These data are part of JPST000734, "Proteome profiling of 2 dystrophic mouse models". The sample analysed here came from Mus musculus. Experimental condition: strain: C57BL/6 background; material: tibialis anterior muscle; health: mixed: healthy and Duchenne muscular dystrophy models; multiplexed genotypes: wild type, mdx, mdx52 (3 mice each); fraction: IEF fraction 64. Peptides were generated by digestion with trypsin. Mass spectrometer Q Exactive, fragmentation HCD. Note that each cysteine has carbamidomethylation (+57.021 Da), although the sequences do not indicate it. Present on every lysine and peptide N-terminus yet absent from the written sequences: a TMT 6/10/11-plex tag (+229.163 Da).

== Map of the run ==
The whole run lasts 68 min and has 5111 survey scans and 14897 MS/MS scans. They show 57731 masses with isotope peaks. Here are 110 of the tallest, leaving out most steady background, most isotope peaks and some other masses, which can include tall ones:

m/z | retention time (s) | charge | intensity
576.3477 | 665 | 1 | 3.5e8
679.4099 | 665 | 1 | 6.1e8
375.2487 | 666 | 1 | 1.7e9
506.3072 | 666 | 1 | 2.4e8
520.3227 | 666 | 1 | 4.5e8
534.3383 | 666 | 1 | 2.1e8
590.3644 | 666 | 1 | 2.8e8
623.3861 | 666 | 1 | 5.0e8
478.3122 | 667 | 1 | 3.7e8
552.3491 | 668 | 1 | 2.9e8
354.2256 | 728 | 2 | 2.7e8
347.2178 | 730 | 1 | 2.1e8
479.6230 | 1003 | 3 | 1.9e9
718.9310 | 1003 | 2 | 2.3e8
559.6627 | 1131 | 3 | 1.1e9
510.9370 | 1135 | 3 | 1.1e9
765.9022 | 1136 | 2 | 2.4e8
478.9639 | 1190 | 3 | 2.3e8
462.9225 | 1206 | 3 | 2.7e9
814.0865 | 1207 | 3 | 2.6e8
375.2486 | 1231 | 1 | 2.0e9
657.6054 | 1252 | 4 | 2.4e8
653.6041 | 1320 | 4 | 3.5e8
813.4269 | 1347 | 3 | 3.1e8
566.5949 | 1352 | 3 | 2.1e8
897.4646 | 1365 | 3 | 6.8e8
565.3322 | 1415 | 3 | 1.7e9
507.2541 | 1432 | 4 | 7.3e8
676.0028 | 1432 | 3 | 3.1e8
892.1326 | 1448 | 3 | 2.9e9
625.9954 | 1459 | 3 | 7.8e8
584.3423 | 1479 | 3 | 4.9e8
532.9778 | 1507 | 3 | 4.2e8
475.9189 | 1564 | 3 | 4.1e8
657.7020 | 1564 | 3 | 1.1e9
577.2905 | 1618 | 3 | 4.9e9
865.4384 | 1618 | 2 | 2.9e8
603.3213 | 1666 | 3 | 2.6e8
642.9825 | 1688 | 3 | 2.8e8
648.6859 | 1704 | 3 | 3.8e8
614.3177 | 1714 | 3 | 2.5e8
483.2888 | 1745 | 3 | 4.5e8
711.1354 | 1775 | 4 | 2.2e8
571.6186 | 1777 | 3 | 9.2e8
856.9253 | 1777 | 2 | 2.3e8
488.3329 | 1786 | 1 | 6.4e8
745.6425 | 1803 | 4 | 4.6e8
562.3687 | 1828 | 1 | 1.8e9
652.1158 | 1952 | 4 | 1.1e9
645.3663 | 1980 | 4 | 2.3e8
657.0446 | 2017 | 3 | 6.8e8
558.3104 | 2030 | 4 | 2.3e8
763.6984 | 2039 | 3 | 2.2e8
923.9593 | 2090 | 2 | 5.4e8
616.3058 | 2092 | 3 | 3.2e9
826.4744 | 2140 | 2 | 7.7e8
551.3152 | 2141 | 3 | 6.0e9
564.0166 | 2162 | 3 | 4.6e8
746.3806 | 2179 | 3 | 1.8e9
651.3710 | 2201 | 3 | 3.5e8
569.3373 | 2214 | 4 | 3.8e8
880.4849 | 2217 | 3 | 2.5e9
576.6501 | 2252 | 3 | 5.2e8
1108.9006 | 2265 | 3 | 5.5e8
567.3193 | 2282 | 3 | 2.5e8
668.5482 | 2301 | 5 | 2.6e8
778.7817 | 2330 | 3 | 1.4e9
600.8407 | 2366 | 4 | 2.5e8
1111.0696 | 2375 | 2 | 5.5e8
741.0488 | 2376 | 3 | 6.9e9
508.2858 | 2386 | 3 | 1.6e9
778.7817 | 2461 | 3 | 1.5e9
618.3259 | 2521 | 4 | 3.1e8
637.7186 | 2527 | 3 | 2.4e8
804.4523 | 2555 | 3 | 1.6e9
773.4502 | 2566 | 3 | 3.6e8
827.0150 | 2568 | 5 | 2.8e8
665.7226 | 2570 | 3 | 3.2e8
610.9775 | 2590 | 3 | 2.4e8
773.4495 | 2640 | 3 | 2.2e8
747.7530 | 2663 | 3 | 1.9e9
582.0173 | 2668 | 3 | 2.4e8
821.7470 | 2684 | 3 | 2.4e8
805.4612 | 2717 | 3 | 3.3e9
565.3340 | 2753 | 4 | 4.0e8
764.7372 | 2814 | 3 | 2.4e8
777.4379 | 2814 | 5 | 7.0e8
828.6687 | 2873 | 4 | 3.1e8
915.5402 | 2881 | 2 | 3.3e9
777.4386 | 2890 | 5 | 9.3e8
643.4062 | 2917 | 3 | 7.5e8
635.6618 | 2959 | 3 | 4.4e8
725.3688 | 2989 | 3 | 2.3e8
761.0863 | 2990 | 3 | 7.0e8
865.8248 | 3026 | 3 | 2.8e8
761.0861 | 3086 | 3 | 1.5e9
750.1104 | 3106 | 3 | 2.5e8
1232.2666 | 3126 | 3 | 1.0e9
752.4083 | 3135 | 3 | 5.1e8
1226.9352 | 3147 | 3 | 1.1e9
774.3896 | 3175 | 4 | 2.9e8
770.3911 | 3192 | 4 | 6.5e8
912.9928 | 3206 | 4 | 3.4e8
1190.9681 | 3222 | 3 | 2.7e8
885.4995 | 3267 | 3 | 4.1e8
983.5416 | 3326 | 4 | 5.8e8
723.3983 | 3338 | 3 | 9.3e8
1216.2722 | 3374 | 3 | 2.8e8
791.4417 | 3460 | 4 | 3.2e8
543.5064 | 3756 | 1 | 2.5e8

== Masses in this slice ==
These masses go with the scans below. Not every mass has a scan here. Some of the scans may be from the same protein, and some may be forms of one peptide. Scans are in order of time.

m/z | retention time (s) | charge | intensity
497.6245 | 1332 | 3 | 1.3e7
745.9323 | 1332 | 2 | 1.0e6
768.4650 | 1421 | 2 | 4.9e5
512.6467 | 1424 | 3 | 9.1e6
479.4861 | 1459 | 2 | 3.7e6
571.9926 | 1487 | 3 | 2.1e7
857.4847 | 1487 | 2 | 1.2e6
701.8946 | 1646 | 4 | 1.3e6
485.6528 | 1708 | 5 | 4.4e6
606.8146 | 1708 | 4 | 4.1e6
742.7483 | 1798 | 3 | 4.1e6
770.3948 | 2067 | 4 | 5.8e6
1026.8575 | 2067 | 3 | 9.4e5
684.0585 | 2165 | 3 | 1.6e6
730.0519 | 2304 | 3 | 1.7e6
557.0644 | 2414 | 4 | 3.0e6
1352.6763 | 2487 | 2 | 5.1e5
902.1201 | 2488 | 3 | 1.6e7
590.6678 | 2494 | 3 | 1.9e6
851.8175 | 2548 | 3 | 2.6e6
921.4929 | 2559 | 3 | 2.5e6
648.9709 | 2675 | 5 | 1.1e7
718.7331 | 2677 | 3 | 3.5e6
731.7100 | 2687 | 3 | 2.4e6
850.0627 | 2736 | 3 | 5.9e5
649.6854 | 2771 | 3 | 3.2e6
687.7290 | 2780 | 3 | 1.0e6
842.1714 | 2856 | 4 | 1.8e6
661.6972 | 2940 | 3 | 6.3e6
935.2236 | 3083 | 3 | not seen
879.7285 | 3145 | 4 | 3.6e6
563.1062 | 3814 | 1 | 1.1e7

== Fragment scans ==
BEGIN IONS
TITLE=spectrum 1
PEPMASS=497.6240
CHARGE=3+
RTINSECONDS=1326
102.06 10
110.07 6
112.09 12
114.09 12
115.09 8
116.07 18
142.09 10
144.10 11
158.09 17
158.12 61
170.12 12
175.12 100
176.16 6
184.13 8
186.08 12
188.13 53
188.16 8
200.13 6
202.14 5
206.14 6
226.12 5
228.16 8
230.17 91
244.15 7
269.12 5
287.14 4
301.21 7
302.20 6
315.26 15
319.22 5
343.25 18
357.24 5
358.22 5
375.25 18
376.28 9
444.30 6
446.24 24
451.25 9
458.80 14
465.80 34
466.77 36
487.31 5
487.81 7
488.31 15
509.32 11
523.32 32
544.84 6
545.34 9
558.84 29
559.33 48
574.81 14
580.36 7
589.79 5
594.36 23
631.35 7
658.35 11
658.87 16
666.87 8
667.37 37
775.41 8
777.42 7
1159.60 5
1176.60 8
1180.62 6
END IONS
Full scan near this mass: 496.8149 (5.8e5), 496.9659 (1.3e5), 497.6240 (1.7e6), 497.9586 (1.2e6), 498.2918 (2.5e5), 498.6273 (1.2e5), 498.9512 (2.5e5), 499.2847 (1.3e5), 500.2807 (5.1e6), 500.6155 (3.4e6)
Labelled peaks: 175.12 is y1 +R, 446.24 is y4 +AAE, 466.77 is y6++ +KE, 574.81 is y8++ +TD, 343.25 is b1 +I, 444.30 is b2 +T, 559.33 is b3 +D, 458.80 is b4++ +K, 523.32 is b5++ +E, 558.84 is b6++ +A, 594.36 is b7++ +A, 158.09 is y1-NH3, 287.14 is y2-NH3, 315.26 is a1, 102.06 is immonium E, 112.09 is immonium R-NH3, 230.17 is intact tag
Potential peptides: {"ITDKEAAER": "almost certain, 99%"}
From: Regulation of nuclear pre-mRNA domain-containing protein 1B (Rprd1b, Q9CSU0)

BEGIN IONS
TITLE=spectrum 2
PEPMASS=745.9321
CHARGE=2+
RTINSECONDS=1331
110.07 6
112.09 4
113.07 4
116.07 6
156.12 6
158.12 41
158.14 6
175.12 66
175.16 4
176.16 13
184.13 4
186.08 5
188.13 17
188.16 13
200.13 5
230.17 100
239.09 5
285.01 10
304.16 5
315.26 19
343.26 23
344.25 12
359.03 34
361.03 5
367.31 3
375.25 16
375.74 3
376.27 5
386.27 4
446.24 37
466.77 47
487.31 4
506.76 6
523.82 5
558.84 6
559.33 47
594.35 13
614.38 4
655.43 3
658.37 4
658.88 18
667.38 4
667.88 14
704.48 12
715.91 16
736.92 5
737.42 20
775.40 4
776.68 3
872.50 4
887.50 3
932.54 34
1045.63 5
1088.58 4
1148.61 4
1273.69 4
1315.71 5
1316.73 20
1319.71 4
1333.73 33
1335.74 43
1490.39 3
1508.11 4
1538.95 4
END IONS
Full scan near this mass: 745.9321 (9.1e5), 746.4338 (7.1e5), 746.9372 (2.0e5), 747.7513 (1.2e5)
Same neutral mass as scan 1, in a different charge state and at about the same time. The peaks in common include scan 1's b1, b3, b6++, b7++, y1, y4 and y6++.
Labelled peaks: 175.12 is y1 +R, 304.16 is y2 +E, 446.24 is y4 +AA, 932.54 is y6 +KE, 466.77 is y6++, 1148.61 is y8 +TD, 343.26 is b1 +I, 559.33 is b3 +TD, 1045.63 is b5 +KE, 558.84 is b6++ +A, 594.35 is b7++ +A, 658.88 is b8++ +E, 315.26 is a1, 736.92 is precursor-H2O++, 737.42 is precursor-NH3++, 487.31 is int KE, 112.09 is immonium R-NH3, 230.17 is intact tag
Potential peptides: {"ITDKEAAER": "highly likely, 95%"}
From: Regulation of nuclear pre-mRNA domain-containing protein 1B (Rprd1b, Q9CSU0)

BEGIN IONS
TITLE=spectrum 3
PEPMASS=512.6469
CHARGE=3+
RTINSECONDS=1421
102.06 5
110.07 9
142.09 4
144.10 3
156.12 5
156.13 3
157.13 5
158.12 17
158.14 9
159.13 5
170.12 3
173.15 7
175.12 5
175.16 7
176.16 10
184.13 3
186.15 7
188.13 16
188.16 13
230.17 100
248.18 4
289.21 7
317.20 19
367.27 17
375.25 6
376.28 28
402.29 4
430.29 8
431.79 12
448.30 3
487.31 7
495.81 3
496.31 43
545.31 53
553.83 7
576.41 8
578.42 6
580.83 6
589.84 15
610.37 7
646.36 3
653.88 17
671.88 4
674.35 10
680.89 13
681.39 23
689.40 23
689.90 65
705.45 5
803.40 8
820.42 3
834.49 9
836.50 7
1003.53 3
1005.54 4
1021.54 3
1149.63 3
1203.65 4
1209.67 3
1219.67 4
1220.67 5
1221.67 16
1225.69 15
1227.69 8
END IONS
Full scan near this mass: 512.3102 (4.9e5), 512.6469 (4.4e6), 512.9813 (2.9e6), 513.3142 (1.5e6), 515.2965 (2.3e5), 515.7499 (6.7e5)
Labelled peaks: 376.28 is y1 +K, 367.27 is y2++ +K, 431.79 is y3++ +E, 496.31 is y4++ +E, 553.83 is y5++ +D, 610.37 is y6++ +L, 317.20 is b1 +S, 430.29 is b2 +L, 545.31 is b3 +D, 674.35 is b4 +E, 803.40 is b5 +E, 580.83 is b6++ +K, 487.31 is y4-H2O++, 289.21 is a1, 402.29 is a2, 646.36 is a4, 102.06 is immonium E, 230.17 is intact tag
Potential peptides: {"SLDEEKK": "almost certain, 99%"}
From: Dystonin (Dst, Q91ZU6) (or a close relative)

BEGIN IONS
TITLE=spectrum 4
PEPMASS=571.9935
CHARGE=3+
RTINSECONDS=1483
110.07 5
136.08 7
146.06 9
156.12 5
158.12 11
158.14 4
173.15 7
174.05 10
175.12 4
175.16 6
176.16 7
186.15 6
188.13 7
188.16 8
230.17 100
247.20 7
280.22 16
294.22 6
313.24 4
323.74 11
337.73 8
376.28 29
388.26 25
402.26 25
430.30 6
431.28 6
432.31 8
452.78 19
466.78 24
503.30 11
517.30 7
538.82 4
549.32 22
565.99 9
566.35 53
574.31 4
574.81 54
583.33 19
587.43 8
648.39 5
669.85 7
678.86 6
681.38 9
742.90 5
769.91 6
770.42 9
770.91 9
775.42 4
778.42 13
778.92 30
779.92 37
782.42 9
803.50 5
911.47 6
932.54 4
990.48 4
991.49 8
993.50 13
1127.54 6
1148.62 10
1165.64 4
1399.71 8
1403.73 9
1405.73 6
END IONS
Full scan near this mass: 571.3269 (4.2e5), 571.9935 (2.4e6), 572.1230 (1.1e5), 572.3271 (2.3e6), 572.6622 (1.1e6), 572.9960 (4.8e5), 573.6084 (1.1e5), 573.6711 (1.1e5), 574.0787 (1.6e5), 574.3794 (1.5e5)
Labelled peaks: 376.28 is y1 +K, 566.35 is y2 +W[Trp->Kynurenin], 681.38 is y3 +D, 782.42 is y4 +T, 911.47 is y5 +E, 1127.54 is y7 +SE, 587.43 is b1 +K, 294.22 is b1++, 337.73 is b2++ +S, 803.50 is b3 +E, 402.26 is b3++, 932.54 is b4 +E, 466.78 is b4++, 517.30 is b5++ +T, 1148.62 is b6 +D, 574.81 is b6++, 669.85 is b7++ +W[Trp->Kynurenin], 549.32 is y2-NH3, 565.99 is precursor-H2O+++, 230.17 is intact tag
Potential peptides: {"KSEETDW[Trp->Kynurenin]K": "highly likely, 90%"}
From: Titin (Ttn, A2ASS6)

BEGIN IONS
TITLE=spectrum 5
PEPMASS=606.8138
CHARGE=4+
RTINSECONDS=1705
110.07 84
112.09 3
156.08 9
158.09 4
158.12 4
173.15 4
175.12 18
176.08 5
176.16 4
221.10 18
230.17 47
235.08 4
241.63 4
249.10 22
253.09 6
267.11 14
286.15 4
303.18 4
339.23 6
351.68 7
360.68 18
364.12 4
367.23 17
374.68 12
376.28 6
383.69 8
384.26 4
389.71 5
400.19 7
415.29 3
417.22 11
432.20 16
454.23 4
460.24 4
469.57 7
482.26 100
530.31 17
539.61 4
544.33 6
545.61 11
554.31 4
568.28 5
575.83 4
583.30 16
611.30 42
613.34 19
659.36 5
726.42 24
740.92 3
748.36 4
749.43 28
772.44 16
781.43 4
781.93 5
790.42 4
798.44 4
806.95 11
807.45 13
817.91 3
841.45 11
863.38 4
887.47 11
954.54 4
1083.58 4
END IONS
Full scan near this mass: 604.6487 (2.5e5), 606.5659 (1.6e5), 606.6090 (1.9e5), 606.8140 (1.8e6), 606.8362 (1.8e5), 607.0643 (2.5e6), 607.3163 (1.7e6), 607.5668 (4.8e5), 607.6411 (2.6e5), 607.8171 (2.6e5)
Labelled peaks: 175.12 is y1 +R, 303.18 is y2 +Q, 417.22 is y3 +N, 530.31 is y4 +I, 790.42 is y6 +LM[Oxidation], 781.43 is y11++, 367.23 is b1 +H, 482.26 is b2 +D, 241.63 is b2++, 611.30 is b3 +E, 748.36 is b4 +H, 374.68 is b4++, 863.38 is b5 +N[Deamidated], 432.20 is b5++, 469.57 is b8+++ +GKE, 817.91 is b10++ +LD, 545.61 is b10+++, 583.30 is b11+++ +L, 158.09 is y1-NH3, 286.15 is y2-NH3, 400.19 is y3-NH3, 613.34 is y5-CH4SO, 726.42 is y6-CH4SO, 841.45 is y7-CH4SO, 954.54 is y8-CH4SO, 1083.58 is y9-CH4SO, 749.43 is y11-CH4SO++, 339.23 is a1, 249.10 is int EH-H2O, 253.09 is int HN[Deamidated], 267.11 is int EH, 415.29 is int GK, 544.33 is int GKE, 659.36 is int N[Deamidated]GKE, 110.07 is immonium H, 112.09 is immonium R-NH3, 230.17 is intact tag, 781.93 is y11++ 13C
Potential peptides: {"HDEHN[Deamidated]GKELDLM[Oxidation]INQR": "almost certain, 99%"}
From: Protein phosphatase 1 regulatory subunit 3A (Ppp1r3a, Q99MR9)

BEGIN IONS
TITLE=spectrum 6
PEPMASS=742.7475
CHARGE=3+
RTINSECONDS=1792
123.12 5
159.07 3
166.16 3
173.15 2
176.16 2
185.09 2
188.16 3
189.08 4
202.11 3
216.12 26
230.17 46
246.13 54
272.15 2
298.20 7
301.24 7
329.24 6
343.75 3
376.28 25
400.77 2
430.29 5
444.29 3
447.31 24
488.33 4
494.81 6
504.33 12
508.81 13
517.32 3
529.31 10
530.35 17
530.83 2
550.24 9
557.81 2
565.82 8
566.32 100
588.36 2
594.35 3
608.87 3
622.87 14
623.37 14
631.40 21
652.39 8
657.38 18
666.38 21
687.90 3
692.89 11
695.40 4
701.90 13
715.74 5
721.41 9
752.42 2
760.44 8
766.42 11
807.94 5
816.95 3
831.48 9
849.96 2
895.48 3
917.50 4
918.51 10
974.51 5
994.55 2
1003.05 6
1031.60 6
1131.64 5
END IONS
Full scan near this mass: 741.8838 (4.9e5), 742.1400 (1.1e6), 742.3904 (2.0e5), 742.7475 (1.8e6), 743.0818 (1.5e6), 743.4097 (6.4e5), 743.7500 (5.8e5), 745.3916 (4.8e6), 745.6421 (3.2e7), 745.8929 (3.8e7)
Labelled peaks: 376.28 is y1 +K, 447.31 is y2 +A, 594.35 is y3 +M[Oxidation], 695.40 is y4 +T, 895.48 is y6 +AE, 329.24 is b1 +V, 343.75 is b2++ +K, 400.77 is b3++ +N, 444.29 is b4++ +S, 508.81 is b5++ +E, 1131.64 is b6 +D, 566.32 is b6++, 622.87 is b7++ +L, 666.38 is b8++ +S, 701.90 is b9++ +A, 766.42 is b10++ +E, 816.95 is b11++ +T, 530.35 is y3-CH4SO, 631.40 is y4-CH4SO, 760.44 is y5-CH4SO, 831.48 is y6-CH4SO, 918.51 is y7-CH4SO, 1031.60 is y8-CH4SO, 557.81 is b6-NH3++, 657.38 is b8-H2O++, 692.89 is b9-H2O++, 807.94 is b11-H2O++, 301.24 is a1, 721.41 is precursor-CH4SO+++, 230.17 is intact tag, 623.37 is b7++ 13C
Potential peptides: {"VKNSEDLSAETM[Oxidation]AK": "almost certain, 99%"}
From: Protein phosphatase methylesterase 1 (Ppme1, Q8BVQ5)

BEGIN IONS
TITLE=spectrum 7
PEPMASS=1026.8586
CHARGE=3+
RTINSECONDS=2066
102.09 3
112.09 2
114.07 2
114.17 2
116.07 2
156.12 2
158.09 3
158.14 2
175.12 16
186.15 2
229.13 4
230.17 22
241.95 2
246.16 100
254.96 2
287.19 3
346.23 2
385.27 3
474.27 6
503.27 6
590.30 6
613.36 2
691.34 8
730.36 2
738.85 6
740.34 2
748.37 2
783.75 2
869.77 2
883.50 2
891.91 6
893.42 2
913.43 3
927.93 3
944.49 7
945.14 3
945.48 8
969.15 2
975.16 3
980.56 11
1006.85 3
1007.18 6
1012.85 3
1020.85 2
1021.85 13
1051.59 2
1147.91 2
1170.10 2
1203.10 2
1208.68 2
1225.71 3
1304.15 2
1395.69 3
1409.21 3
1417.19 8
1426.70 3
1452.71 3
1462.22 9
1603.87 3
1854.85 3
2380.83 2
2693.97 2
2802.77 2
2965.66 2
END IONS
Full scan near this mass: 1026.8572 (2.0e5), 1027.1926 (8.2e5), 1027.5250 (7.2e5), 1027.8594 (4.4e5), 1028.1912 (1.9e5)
Labelled peaks: 175.12 is y1 +R, 246.16 is y2 +A, 474.27 is y4 +LD, 1225.71 is y9, 613.36 is y9++, 287.19 is b1 +G, 503.27 is b3 +SE, 590.30 is b4 +S, 691.34 is b5 +T, 748.37 is b6 +G, 944.49 is b8 +PV, 738.85 is b12++, 891.91 is b14++ +E[Methyl]Y, 1203.10 is b18++, 1417.19 is b22++, 1452.71 is b23++ +A, 158.09 is y1-NH3, 229.13 is y2-NH3, 1208.68 is y9-NH3, 730.36 is b6-H2O, 346.23 is a2, 1020.85 is precursor-H2O+++, 112.09 is immonium R-NH3, 230.17 is intact tag
Potential peptides: {"GSESTGPVTCRDE[Methyl]YAPPKAELDAR": "highly likely, 85%", "something else": "less likely, 15%"}
From: Titin (Ttn, A2ASS6)

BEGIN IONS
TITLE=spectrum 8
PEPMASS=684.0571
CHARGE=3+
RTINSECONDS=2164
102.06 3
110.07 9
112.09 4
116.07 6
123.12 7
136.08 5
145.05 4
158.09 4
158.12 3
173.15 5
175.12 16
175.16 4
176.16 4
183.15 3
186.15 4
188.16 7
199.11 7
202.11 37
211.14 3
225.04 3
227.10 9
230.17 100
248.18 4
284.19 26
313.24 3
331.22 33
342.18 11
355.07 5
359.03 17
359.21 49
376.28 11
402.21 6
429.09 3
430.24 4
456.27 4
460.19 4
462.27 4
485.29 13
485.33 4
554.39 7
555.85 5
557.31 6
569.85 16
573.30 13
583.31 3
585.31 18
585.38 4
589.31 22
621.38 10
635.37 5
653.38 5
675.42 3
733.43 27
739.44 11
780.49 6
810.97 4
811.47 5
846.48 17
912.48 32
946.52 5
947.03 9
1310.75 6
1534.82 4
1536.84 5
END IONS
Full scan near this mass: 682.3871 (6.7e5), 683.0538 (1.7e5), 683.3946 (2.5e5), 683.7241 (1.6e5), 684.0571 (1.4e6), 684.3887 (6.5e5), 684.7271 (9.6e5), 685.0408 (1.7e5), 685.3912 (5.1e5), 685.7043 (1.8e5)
Labelled peaks: 175.12 is y1 +R, 430.24 is y4 +APS, 573.30 is y5 +E[Methyl], 912.48 is y8 +PLE, 635.37 is y9++ +K, 733.43 is y11++ +PV, 359.21 is b1 +E, 456.27 is b2 +P, 585.31 is b3 +E, 569.85 is b6++ +PVK, 739.44 is b9++ +PLE, 810.97 is b10++ +E[Methyl], 846.48 is b11++ +A, 158.09 is y1-NH3, 342.18 is y3-NH3, 331.22 is a1, 557.31 is a3, 554.39 is int PVK, 780.49 is int PEPVK, 102.06 is immonium E, 112.09 is immonium R-NH3, 230.17 is intact tag, 811.47 is b10++ 13C
Potential peptides: {"EPEPVKPLEE[Methyl]APSR": "highly likely, 90%"}
From: Protein phosphatase 1 regulatory subunit 3A (Ppp1r3a, Q99MR9)

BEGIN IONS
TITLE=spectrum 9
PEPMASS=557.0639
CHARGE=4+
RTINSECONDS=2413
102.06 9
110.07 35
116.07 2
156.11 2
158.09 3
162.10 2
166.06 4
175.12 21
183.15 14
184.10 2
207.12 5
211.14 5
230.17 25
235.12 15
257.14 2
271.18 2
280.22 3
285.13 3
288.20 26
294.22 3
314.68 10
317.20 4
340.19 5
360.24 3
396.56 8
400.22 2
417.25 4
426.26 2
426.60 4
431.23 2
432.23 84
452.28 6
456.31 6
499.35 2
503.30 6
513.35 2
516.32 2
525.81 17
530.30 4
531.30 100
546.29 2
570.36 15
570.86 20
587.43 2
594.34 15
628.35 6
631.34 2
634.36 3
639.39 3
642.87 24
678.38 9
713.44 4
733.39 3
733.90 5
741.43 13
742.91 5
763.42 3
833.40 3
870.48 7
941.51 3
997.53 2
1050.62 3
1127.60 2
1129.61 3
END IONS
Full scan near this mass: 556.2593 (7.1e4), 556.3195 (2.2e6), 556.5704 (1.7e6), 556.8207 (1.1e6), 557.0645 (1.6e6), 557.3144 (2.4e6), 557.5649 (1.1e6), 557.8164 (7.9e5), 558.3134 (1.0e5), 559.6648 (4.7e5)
Labelled peaks: 175.12 is y1 +R, 288.20 is y2 +L, 417.25 is y3 +E, 546.29 is y4 +E, 452.28 is y5++ +K, 1050.62 is y6 +F, 525.81 is y6++, 594.34 is y7++ +H, 396.56 is y7+++, 642.87 is y8++ +P, 678.38 is y9++ +A, 742.91 is y10++ +Q[Deamidated], 317.20 is b1 +S, 432.23 is b2 +D, 531.30 is b3 +V, 628.35 is b4 +P, 741.43 is b5 +I, 870.48 is b6 +Q[Deamidated], 941.51 is b7 +A, 158.09 is y1-NH3, 271.18 is y2-NH3, 400.22 is y3-NH3, 733.90 is y10-H2O++, 503.30 is a3, 713.44 is a5, 183.15 is int PI-CO, 207.12 is int PH-CO, 211.14 is int PI, 235.12 is int PH, 257.14 is int HF-CO, 285.13 is int HF, 340.19 is int PIQ[Deamidated], 763.42 is int FKEE, 997.53 is int PHFKEE, 102.06 is immonium E, 110.07 is immonium H, 230.17 is intact tag
Potential peptides: {"SDVPIQ[Deamidated]APHFKEELR": "almost certain, 99%"}
From: Titin (Ttn, A2ASS6)

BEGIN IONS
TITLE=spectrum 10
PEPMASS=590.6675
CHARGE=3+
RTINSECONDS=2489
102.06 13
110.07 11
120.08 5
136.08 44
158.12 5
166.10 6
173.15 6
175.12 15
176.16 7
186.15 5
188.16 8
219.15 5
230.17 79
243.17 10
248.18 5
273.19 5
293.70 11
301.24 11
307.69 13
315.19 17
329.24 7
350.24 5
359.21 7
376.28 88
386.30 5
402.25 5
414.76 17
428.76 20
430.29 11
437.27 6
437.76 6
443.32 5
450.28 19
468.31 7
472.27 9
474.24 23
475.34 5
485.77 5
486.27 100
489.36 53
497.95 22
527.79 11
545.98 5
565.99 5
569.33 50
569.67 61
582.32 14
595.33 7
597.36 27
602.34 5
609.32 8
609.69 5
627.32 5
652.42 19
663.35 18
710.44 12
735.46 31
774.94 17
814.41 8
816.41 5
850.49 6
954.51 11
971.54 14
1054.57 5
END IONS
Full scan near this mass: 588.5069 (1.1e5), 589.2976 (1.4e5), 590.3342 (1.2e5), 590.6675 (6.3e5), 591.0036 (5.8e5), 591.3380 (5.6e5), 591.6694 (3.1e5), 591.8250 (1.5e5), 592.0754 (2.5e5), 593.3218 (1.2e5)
Labelled peaks: 376.28 is y1 +K, 489.36 is y2 +L, 652.42 is y3 +Y, 329.24 is b1 +V, 243.17 is b2++ +R, 307.69 is b3++ +E, 428.76 is b5++ +LE, 971.54 is b6 +D, 486.27 is b6++, 735.46 is y4-CH4SO, 850.49 is y5-CH4SO, 468.31 is b2-NH3, 597.36 is b3-NH3, 710.44 is b4-NH3, 954.51 is b6-NH3, 1054.57 is b7-CH4SO, 301.24 is a1, 569.33 is precursor-CH4SO+++, 102.06 is immonium E, 136.08 is immonium Y, 230.17 is intact tag, 569.67 is precursor-CH4SO+++ 13C
Potential peptides: {"VRELEDM[Oxidation]YLK": "almost certain, 99%"}
From: Switch-associated protein 70 (Swap70, Q6A028)

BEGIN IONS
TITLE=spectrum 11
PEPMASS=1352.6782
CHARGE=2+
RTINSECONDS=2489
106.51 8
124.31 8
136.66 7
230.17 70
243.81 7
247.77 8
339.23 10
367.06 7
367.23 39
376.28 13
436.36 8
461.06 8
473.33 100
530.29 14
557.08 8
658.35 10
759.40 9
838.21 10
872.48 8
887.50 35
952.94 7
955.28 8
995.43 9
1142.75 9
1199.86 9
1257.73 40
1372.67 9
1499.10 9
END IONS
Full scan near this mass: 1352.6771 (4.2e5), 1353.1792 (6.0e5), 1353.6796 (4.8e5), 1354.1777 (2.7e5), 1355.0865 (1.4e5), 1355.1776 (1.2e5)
Labelled peaks: 376.28 is y1 +K, 473.33 is y2 +P, 887.50 is y6, 367.23 is b1 +H, 530.29 is b2 +Y, 658.35 is b3 +Q, 759.40 is b4 +T, 872.48 is b5 +I, 1372.67 is b10, 339.23 is a1, 230.17 is intact tag
Potential peptides: {"HYQTIQEAGDWCVPSTEPK": "almost certain, 99%"}
From: [Pyruvate dehydrogenase (acetyl-transferring)] kinase isozyme 2, mitochondrial (Pdk2, Q9JK42)

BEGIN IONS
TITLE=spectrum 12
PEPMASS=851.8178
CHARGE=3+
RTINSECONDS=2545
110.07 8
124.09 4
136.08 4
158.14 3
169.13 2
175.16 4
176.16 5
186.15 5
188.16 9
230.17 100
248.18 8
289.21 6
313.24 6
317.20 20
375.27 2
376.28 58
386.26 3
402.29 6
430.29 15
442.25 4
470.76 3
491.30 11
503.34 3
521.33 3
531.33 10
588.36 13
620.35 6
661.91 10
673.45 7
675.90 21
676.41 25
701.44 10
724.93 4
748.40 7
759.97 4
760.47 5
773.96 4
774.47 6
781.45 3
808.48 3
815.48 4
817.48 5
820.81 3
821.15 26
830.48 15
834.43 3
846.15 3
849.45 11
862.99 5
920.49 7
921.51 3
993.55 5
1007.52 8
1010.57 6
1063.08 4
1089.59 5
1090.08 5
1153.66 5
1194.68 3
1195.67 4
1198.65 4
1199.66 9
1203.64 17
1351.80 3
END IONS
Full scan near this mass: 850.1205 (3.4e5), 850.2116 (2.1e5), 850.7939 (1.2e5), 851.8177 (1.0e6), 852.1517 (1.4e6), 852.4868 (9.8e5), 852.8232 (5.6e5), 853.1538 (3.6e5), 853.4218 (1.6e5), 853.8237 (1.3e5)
Labelled peaks: 376.28 is y1 +K, 491.30 is y2 +D, 620.35 is y3 +E, 748.40 is y5 +GA, 849.45 is y6 +T, 920.49 is y7 +A, 1007.52 is y8 +S, 1203.64 is y10 +PV, 317.20 is b1 +S, 430.29 is b2 +L, 531.33 is b3 +T, 588.36 is b4 +G, 701.44 is b5 +I, 830.48 is b6 +E, 993.55 is b7 +Y, 675.90 is b8++ +K, 773.96 is b10++ +PV, 817.48 is b11++ +S, 1089.59 is b17++, 808.48 is b11-H2O++, 289.21 is a1, 402.29 is a2, 503.34 is a3, 673.45 is a5, 846.15 is precursor-NH3+++, 521.33 is int YK, 136.08 is immonium Y, 230.17 is intact tag, 676.41 is b8++ 13C, 774.47 is b10++ 13C
Potential peptides: {"SLTGIEYKPVSATGAEDK": "almost certain, 99%"}
From: Bifunctional glutamate/proline--tRNA ligase (Eprs1, Q8CGC7)

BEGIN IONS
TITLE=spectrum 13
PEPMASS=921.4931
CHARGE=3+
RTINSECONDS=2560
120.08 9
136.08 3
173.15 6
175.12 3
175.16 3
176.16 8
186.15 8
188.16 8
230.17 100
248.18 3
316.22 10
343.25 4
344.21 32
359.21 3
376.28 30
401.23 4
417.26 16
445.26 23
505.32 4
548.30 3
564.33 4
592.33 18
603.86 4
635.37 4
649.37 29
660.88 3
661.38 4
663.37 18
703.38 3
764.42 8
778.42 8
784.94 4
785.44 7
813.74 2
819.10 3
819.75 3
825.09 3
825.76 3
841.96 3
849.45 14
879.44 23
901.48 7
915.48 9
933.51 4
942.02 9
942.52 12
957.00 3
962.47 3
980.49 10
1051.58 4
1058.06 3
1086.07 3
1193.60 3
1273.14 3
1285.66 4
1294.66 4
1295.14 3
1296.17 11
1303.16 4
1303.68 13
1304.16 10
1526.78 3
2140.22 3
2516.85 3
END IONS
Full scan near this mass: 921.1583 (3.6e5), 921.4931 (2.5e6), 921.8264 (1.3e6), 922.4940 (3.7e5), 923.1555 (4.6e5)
Labelled peaks: 376.28 is y1 +K, 505.32 is y2 +E, 649.37 is y4 +GS, 778.42 is y5 +E, 849.45 is y6 +A, 603.86 is y7++ +K, 660.88 is y8++ +N, 784.94 is y10++ +FT, 841.96 is y11++ +N, 942.02 is y13++ +TV, 344.21 is b1 +N, 445.26 is b2 +T, 592.33 is b3 +F, 663.37 is b4 +A, 764.42 is b5 +T, 879.44 is b6 +D, 980.49 is b7 +T, 1193.60 is b9 +VN, 957.00 is b13++, 933.51 is y13-NH3++, 962.47 is b7-H2O, 316.22 is a1, 417.26 is a2, 564.33 is a3, 635.37 is a4, 915.48 is precursor-NH3+++, 120.08 is immonium F, 230.17 is intact tag, 661.38 is y8++ 13C, 785.44 is y10++ 13C, 942.52 is y13++ 13C
Potential peptides: {"NTFATDTVNFTNKAEGSEK selected as M+1": "almost certain, 99%"}
From: Protein phosphatase 1 regulatory subunit 3A (Ppp1r3a, Q99MR9)

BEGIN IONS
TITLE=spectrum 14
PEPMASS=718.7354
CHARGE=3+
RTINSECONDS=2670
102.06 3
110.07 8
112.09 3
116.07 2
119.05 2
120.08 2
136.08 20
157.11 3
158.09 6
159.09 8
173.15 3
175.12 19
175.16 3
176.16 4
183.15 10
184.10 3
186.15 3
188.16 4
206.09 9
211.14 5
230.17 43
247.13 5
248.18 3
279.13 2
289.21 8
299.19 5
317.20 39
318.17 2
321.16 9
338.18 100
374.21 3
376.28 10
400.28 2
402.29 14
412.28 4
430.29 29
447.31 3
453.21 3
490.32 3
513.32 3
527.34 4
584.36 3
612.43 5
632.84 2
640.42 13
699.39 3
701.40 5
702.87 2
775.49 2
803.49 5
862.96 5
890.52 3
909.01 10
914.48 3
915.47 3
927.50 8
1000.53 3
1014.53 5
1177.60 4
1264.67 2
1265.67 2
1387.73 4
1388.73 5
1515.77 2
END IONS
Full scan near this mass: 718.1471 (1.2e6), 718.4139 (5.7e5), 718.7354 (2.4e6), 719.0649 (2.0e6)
Labelled peaks: 175.12 is y1 +R, 338.18 is y2 +Y, 453.21 is y3 +D, 1264.67 is y8, 632.84 is y8++, 862.96 is y12++, 317.20 is b1 +S, 430.29 is b2 +L, 527.34 is b3 +P, 640.42 is b4 +I, 803.49 is b5 +Y, 890.52 is b6 +S, 909.01 is b12++, 157.11 is y1-H2O, 158.09 is y1-NH3, 321.16 is y2-NH3, 412.28 is b2-H2O, 289.21 is a1, 402.29 is a2, 612.43 is a4, 775.49 is a5, 183.15 is int LP-CO, 211.14 is int LP, 374.21 is int PIY, 701.40 is int KVED, 927.50 is int PEKVED, 102.06 is immonium E, 112.09 is immonium R-NH3, 136.08 is immonium Y, 230.17 is intact tag, 1265.67 is y8 13C
Potential peptides: {"SLPIYSPEKVEDYR": "almost certain, 99%"}
From: Unconventional myosin-Ib (Myo1b, P46735)
Likely also present: SPVADSAGWVDVDKETLQHK (4+, m/z 718.15): 376.28 is y1, 513.32 is b3, 584.36 is b4, 699.39 is b5, 914.48 is b8

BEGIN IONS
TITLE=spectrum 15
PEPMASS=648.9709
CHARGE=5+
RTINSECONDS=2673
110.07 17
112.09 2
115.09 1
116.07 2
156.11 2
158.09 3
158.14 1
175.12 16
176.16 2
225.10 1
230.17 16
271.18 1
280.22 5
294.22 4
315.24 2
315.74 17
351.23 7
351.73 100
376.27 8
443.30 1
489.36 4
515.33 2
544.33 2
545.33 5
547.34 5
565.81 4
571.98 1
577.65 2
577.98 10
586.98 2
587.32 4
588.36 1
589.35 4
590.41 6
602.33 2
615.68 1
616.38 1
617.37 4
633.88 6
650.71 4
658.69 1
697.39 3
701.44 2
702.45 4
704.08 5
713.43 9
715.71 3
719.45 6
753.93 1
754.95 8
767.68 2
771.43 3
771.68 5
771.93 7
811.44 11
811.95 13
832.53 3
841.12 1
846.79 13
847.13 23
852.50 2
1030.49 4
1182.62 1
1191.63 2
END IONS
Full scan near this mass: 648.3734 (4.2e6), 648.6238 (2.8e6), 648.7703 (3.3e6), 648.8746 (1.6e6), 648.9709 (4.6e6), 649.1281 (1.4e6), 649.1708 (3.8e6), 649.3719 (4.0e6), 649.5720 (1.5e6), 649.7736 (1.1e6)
Labelled peaks: 175.12 is y1 +R, 515.33 is y5, 616.38 is y6 +T, 713.43 is y7 +P, 633.88 is y12++, 754.95 is y14++ +IE, 704.08 is y17+++ +KED, 846.79 is y21+++, 294.22 is b1++ +K, 702.45 is b2 +D, 351.73 is b2++, 565.81 is b6++, 577.98 is b9+++ +KED, 615.68 is b10+++ +I, 658.69 is b11+++ +E, 715.71 is b13+++ +GN, 158.09 is y1-NH3, 271.18 is y2-NH3, 852.50 is y8-NH3, 602.33 is int EDK, 112.09 is immonium R-NH3, 230.17 is intact tag, 847.13 is y21+++ 13C
Potential peptides: {"KDPSEDKEDIEGNLLRPTGVALR selected as M+1": "almost certain, 99%"}
From: Dysferlin (Dysf, Q9ESD7)

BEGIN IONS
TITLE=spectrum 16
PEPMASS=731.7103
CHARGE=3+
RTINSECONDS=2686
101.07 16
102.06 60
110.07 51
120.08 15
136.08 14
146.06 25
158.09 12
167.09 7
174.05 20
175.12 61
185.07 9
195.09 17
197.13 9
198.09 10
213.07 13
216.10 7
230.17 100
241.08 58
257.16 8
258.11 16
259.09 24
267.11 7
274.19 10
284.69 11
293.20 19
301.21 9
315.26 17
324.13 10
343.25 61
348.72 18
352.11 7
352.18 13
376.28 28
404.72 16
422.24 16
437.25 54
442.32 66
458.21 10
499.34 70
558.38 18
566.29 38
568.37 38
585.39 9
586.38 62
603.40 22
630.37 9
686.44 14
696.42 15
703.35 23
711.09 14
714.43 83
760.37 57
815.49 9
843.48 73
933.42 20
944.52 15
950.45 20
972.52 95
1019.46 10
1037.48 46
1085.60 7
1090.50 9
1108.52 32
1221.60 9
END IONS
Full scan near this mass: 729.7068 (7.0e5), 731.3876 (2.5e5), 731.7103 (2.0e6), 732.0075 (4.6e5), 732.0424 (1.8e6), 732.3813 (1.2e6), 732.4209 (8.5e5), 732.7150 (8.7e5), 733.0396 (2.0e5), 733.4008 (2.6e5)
Labelled peaks: 175.12 is y1 +R, 274.19 is y2 +V, 437.25 is y3 +Y, 566.29 is y4 +E, 703.35 is y5 +H, 352.18 is y5++, 760.37 is y6 +G, 950.45 is y7 +W[Trp->Kynurenin], 1037.48 is y8 +S, 1108.52 is y9 +A, 1221.60 is y10 +L, 343.25 is b1 +L, 442.32 is b2 +V, 499.34 is b3 +G, 586.38 is b4 +S, 714.43 is b5 +Q, 843.48 is b6 +E, 972.52 is b7 +E, 1085.60 is b8 +L, 158.09 is y1-NH3, 257.16 is y2-NH3, 933.42 is y7-NH3, 1019.46 is y8-H2O, 1090.50 is y9-H2O, 568.37 is b4-H2O, 696.42 is b5-H2O, 315.26 is a1, 558.38 is a4, 686.44 is a5, 815.49 is a6, 944.52 is a7, 167.09 is int GH-CO, 195.09 is int GH, 198.09 is int SQ-H2O, 216.10 is int SQ, 241.08 is int EE-H2O, 258.11 is int QE, 259.09 is int EE, 267.11 is int HE, 324.13 is int GHE, 101.07 is immonium Q, 102.06 is immonium E, 110.07 is immonium H, 136.08 is immonium Y, 230.17 is intact tag
Potential peptides: {"LVGSQEELASW[Trp->Kynurenin]GHEYVR": "highly likely, 90%"}
From: 26S proteasome non-ATPase regulatory subunit 2 (Psmd2, Q8VDM4)

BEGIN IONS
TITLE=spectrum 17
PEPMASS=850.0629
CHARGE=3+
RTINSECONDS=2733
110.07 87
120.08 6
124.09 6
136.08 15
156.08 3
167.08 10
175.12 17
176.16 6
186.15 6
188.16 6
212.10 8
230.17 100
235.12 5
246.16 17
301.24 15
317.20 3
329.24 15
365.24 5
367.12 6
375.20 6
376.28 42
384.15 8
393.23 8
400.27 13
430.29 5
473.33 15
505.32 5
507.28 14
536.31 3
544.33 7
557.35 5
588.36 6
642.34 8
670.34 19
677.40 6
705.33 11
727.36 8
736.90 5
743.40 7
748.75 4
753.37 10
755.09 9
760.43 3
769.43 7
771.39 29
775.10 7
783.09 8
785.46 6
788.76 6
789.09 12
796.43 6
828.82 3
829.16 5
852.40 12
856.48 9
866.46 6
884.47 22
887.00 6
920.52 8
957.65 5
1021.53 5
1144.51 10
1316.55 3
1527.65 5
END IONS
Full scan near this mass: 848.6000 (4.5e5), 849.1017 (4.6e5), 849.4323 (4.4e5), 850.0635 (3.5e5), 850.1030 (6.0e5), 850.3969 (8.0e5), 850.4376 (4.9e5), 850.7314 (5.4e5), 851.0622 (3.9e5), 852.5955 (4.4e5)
Labelled peaks: 175.12 is y1 +R, 246.16 is y2 +A, 375.20 is y3 +E, 705.33 is y6 +GLC, 852.40 is y7 +F, 1144.51 is y9 +YE, 1316.55 is y11 +GD, 1527.65 is y13 +PN, 393.23 is b1 +Y, 507.28 is b2 +N, 670.34 is b3 +Y, 771.39 is b4 +T, 884.47 is b5 +L, 1021.53 is b6 +H, 753.37 is b4-H2O, 866.46 is b5-H2O, 365.24 is a1, 642.34 is a3, 743.40 is a4, 856.48 is a5, 212.10 is int PN, 235.12 is int HP, 384.15 is int PNGD, 110.07 is immonium H, 120.08 is immonium F, 136.08 is immonium Y, 230.17 is intact tag
Potential peptides: {"YNYTLHPNGDYEFGLCEAR": "almost certain, 99%"}
From: Alanine--tRNA ligase, mitochondrial (Aars2, Q14CH7)

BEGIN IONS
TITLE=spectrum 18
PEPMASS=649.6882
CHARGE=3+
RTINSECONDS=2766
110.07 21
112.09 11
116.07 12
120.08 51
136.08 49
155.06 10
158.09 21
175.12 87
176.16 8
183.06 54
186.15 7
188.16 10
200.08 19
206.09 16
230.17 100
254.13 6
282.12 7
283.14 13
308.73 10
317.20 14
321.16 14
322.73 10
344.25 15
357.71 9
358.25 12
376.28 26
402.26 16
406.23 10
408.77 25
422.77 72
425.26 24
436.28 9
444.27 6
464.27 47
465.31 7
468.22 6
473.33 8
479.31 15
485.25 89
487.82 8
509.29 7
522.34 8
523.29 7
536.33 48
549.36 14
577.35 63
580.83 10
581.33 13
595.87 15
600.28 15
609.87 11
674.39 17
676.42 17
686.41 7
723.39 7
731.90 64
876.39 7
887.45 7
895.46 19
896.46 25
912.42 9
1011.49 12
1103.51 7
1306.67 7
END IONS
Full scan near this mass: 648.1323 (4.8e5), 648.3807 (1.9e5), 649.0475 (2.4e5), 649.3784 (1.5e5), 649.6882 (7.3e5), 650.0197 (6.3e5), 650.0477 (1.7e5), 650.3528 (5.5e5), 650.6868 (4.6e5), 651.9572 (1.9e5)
Labelled peaks: 175.12 is y1 +R, 485.25 is y3 +FY, 600.28 is y4 +D, 876.39 is y6 +FE, 1103.51 is y8 +LN, 322.73 is b2++ +GK, 358.25 is b3++ +A, 422.77 is b4++ +E, 479.31 is b5++ +L, 536.33 is b6++ +N, 609.87 is b7++ +F, 674.39 is b8++ +E, 731.90 is b9++ +D, 158.09 is y1-NH3, 321.16 is y2-NH3, 468.22 is y3-NH3, 723.39 is b9-NH3++, 112.09 is immonium R-NH3, 120.08 is immonium F, 136.08 is immonium Y, 230.17 is intact tag
Potential peptides: {"GKAELNFEDFYR": "highly likely, 90%"}
From: Calcium uptake protein 3, mitochondrial (Micu3, Q9CTY5)

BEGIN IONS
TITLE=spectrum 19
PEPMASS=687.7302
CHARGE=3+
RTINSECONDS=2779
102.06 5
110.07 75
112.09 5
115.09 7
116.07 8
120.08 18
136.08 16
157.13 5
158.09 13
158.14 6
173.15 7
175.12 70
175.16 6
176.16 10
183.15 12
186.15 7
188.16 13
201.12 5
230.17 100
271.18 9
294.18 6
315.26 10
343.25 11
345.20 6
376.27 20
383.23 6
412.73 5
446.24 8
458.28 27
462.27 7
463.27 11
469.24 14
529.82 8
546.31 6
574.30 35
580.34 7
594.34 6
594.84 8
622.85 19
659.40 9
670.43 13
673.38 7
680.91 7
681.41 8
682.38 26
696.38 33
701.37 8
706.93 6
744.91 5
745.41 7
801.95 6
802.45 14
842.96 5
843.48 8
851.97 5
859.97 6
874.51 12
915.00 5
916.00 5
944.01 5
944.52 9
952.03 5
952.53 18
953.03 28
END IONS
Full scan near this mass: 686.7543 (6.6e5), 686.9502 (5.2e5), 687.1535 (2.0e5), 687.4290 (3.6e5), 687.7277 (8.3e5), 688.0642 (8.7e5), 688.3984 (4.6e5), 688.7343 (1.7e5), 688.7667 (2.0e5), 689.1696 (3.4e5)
Labelled peaks: 175.12 is y1 +R, 670.43 is y6, 874.51 is y8 +GF, 680.91 is y10++ +KE, 802.45 is y12++ +NE, 859.97 is y13++ +D, 343.25 is b1 +L, 458.28 is b2 +D, 701.37 is b4 +NE, 529.82 is b5++ +K, 594.34 is b6++ +E, 622.85 is b7++ +G, 696.38 is b8++ +F, 744.91 is b9++ +P, 851.97 is b11++ +IT, 158.09 is y1-NH3, 271.18 is y2-NH3, 842.96 is b11-H2O++, 315.26 is a1, 673.38 is a4, 383.23 is int PITA, 102.06 is immonium E, 112.09 is immonium R-NH3, 120.08 is immonium F, 230.17 is intact tag, 594.84 is b6++ 13C, 681.41 is y10++ 13C, 745.41 is b9++ 13C
Potential peptides: {"LDNEKEGFPITAIR": "almost certain, 99%"}
From: Cyclin-dependent kinase 12 (Cdk12, Q14AX6) (or a close relative)

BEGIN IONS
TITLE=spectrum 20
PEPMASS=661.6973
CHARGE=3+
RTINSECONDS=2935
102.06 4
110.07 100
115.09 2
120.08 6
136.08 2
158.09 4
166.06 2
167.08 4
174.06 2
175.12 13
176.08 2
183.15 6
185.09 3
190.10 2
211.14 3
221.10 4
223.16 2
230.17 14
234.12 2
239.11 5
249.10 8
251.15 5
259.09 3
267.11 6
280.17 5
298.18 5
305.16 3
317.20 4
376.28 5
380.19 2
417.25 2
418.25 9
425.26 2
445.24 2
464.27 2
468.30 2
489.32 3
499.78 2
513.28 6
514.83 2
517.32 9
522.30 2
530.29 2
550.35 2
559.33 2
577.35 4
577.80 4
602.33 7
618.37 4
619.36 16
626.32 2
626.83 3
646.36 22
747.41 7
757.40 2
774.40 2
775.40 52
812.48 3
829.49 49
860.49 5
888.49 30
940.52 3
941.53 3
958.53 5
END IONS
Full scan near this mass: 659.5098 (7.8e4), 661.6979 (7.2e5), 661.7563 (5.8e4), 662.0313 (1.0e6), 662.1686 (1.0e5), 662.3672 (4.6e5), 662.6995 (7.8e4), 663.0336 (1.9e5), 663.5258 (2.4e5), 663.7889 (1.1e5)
Labelled peaks: 175.12 is y1 +R, 522.30 is y4 +SLF, 619.36 is y5 +P, 829.49 is y7 +PI, 958.53 is y8 +E, 317.20 is b1 +S, 418.25 is b2 +T, 517.32 is b3 +V, 646.36 is b4 +E, 775.40 is b5 +E, 888.49 is b6 +L, 513.28 is b7++ +H, 577.80 is b8++ +E, 626.32 is b9++ +P, 158.09 is y1-NH3, 305.16 is y2-NH3, 602.33 is y5-NH3, 940.52 is y8-H2O, 757.40 is b5-H2O, 489.32 is a3, 618.37 is a4, 747.41 is a5, 860.49 is a6, 167.08 is int PS-H2O, 183.15 is int PI-CO, 185.09 is int PS, 211.14 is int PI, 223.16 is int LH-CO, 239.11 is int HE-CO, 249.10 is int HE-H2O, 251.15 is int LH, 259.09 is int EE, 267.11 is int HE, 280.17 is int IPS-H2O, 298.18 is int IPS, 380.19 is int ELH, 445.24 is int PSLF, 102.06 is immonium E, 110.07 is immonium H, 120.08 is immonium F, 230.17 is intact tag, 626.83 is b9++ 13C
Potential peptides: {"STVEELHEPIPSLFR": "almost certain, 99%"}
From: Twisted gastrulation protein homolog 1 (Twsg1, Q9EP52)

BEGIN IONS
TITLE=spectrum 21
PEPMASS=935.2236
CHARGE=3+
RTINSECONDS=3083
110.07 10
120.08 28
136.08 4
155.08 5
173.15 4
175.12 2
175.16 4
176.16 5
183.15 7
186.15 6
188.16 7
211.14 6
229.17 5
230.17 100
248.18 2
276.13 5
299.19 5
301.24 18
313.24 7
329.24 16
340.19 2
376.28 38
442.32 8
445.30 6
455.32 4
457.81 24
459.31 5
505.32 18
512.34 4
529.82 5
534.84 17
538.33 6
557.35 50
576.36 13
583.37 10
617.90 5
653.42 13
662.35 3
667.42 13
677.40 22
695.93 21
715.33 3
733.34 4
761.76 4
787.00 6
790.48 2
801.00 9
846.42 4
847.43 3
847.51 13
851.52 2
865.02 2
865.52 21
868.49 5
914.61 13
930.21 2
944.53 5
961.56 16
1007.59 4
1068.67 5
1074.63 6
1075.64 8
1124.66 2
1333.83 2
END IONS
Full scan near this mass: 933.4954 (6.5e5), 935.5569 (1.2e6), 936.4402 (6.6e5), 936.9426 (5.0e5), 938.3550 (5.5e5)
Labelled peaks: 376.28 is y1 +K, 505.32 is y2 +E, 576.36 is y3 +A, 677.40 is y4 +T, 790.48 is y5 +L, 847.51 is y6 +G, 961.56 is y7 +N, 1074.63 is y8 +I, 868.49 is y15++, 329.24 is b1 +V, 442.32 is b2 +L, 557.35 is b3 +D, 914.61 is b4 +K, 457.81 is b4++, 1068.67 is b6 +PG, 534.84 is b6++, 583.37 is b7++ +P, 1333.83 is b9 +PA, 667.42 is b9++, 695.93 is b10++ +G, 801.00 is b12++ +PL, 865.52 is b13++ +E, 1007.59 is b16++ +ING, 944.53 is y7-NH3, 301.24 is a1, 155.08 is int PG, 183.15 is int PL-CO, 211.14 is int PL, 340.19 is int PLE, 455.32 is int KP, 512.34 is int KPG, 230.17 is intact tag, 1075.64 is y8 13C
Potential peptides: {"VLDKPGPPAGPLEINGLTAEK": "almost certain, 99%"}
From: Titin (Ttn, A2ASS6)

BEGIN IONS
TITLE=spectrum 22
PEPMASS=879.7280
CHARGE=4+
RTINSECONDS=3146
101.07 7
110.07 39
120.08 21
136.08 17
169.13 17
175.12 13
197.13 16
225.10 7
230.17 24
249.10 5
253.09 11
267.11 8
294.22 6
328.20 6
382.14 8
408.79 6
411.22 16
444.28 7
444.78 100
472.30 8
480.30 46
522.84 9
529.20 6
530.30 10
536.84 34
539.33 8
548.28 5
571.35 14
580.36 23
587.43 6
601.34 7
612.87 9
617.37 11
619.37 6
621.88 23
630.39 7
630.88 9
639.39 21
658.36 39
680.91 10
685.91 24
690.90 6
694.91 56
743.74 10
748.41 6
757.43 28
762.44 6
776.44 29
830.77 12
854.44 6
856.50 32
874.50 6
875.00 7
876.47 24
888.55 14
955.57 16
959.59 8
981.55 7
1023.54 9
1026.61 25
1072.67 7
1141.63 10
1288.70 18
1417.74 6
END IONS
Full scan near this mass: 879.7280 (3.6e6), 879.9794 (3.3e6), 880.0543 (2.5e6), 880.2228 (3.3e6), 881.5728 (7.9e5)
Labelled peaks: 175.12 is y1 +R, 530.30 is y6, 601.34 is y7 +A, 658.36 is y8 +G, 757.43 is y9 +V, 856.50 is y10 +V, 955.57 is y11 +V, 1026.61 is y12 +A, 1141.63 is y13 +D, 1288.70 is y14 +F, 1417.74 is y15 +E, 587.43 is b1 +K, 294.22 is b1++, 888.55 is b4 +VSD, 444.78 is b4++, 959.59 is b5 +A, 480.30 is b5++, 1072.67 is b6 +I, 536.84 is b6++, 580.36 is b7++ +S, 630.88 is b8++ +T, 694.91 is b9++ +Q, 776.44 is b10++ +Y, 874.50 is b12++ +PV, 981.55 is b14++ +VD, 830.77 is b18+++, 854.44 is b19+++ +A, 328.20 is y3-NH3, 571.35 is b7-H2O++, 621.88 is b8-H2O++, 685.91 is b9-H2O++, 169.13 is int PV-CO, 197.13 is int PV, 225.10 is int DH-CO, 249.10 is int HE-H2O, 253.09 is int DH, 267.11 is int HE, 382.14 is int DHE, 411.22 is int PVVD, 529.20 is int DHEF, 548.28 is int PVVDH, 101.07 is immonium Q, 110.07 is immonium H, 120.08 is immonium F, 136.08 is immonium Y, 230.17 is intact tag, 875.00 is b12++ 13C
Potential peptides: {"KVSDAISTQYPVVDHEFDAVVVGAGGAGLR": "almost certain, 99%"}
From: Succinate dehydrogenase [ubiquinone] flavoprotein subunit, mitochondrial (Sdha, Q8K2B3)

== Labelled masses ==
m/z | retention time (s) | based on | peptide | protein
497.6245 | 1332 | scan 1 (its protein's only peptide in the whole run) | ITDKEAAER | Rprd1b (rests on one peptide)
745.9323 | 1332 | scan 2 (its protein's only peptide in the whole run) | ITDKEAAER | Rprd1b (rests on one peptide)
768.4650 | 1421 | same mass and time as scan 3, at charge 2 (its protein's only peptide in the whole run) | SLDEEKK | Dst (or a close relative) (rests on one peptide)
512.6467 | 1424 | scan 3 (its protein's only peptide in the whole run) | SLDEEKK | Dst (or a close relative) (rests on one peptide)
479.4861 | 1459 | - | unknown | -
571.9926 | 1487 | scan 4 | KSEETDW[Trp->Kynurenin]K | Ttn
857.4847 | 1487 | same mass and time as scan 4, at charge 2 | KSEETDW[Trp->Kynurenin]K | Ttn
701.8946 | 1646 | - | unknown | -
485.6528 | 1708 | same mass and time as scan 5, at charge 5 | HDEHN[Deamidated]GKELDLM[Oxidation]INQR | Ppp1r3a
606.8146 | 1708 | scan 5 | HDEHN[Deamidated]GKELDLM[Oxidation]INQR | Ppp1r3a
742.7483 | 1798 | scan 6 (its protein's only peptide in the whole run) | VKNSEDLSAETM[Oxidation]AK | Ppme1 (rests on one peptide)
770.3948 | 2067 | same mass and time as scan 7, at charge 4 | GSESTGPVTCRDE[Methyl]YAPPKAELDAR | Ttn
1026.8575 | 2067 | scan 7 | GSESTGPVTCRDE[Methyl]YAPPKAELDAR | Ttn
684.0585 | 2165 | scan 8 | EPEPVKPLEE[Methyl]APSR | Ppp1r3a
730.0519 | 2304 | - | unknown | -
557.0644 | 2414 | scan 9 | SDVPIQ[Deamidated]APHFKEELR | Ttn
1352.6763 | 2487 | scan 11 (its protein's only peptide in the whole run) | HYQTIQEAGDWCVPSTEPK | Pdk2 (rests on one peptide)
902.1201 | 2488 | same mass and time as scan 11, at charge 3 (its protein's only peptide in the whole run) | HYQTIQEAGDWCVPSTEPK | Pdk2 (rests on one peptide)
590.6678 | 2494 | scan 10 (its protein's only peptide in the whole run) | VRELEDM[Oxidation]YLK | Swap70 (rests on one peptide)
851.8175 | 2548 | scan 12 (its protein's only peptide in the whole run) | SLTGIEYKPVSATGAEDK | Eprs1 (rests on one peptide)
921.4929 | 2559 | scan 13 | NTFATDTVNFTNKAEGSEK selected as M+1 | Ppp1r3a
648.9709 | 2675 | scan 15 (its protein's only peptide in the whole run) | KDPSEDKEDIEGNLLRPTGVALR selected as M+1 | Dysf (rests on one peptide)
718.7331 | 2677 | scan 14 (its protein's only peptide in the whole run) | SLPIYSPEKVEDYR | Myo1b (rests on one peptide)
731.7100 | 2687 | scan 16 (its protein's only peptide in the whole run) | LVGSQEELASW[Trp->Kynurenin]GHEYVR | Psmd2 (rests on one peptide)
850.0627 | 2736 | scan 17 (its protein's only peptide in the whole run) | YNYTLHPNGDYEFGLCEAR | Aars2 (rests on one peptide)
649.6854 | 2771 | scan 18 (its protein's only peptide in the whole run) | GKAELNFEDFYR | Micu3 (rests on one peptide)
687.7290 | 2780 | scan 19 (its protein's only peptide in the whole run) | LDNEKEGFPITAIR | Cdk12 (or a close relative) (rests on one peptide)
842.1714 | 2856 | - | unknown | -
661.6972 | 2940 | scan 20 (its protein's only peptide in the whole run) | STVEELHEPIPSLFR | Twsg1 (rests on one peptide)
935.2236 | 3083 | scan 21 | VLDKPGPPAGPLEINGLTAEK | Ttn
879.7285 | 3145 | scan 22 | KVSDAISTQYPVVDHEFDAVVVGAGGAGLR | Sdha
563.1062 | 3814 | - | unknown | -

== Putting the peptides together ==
- Scans 4, 7, 9 and 21: 4 peptides of Titin (Ttn, A2ASS6). These scans cover residues 27668-27688, 27913-27920, 30817-30840 and 32710-32724 of its 35213 residues.
- Scans 5, 8 and 13: 3 peptides of Protein phosphatase 1 regulatory subunit 3A (Ppp1r3a, Q99MR9). These scans cover residues 238-251, 313-328 and 337-355 of its 1089 residues.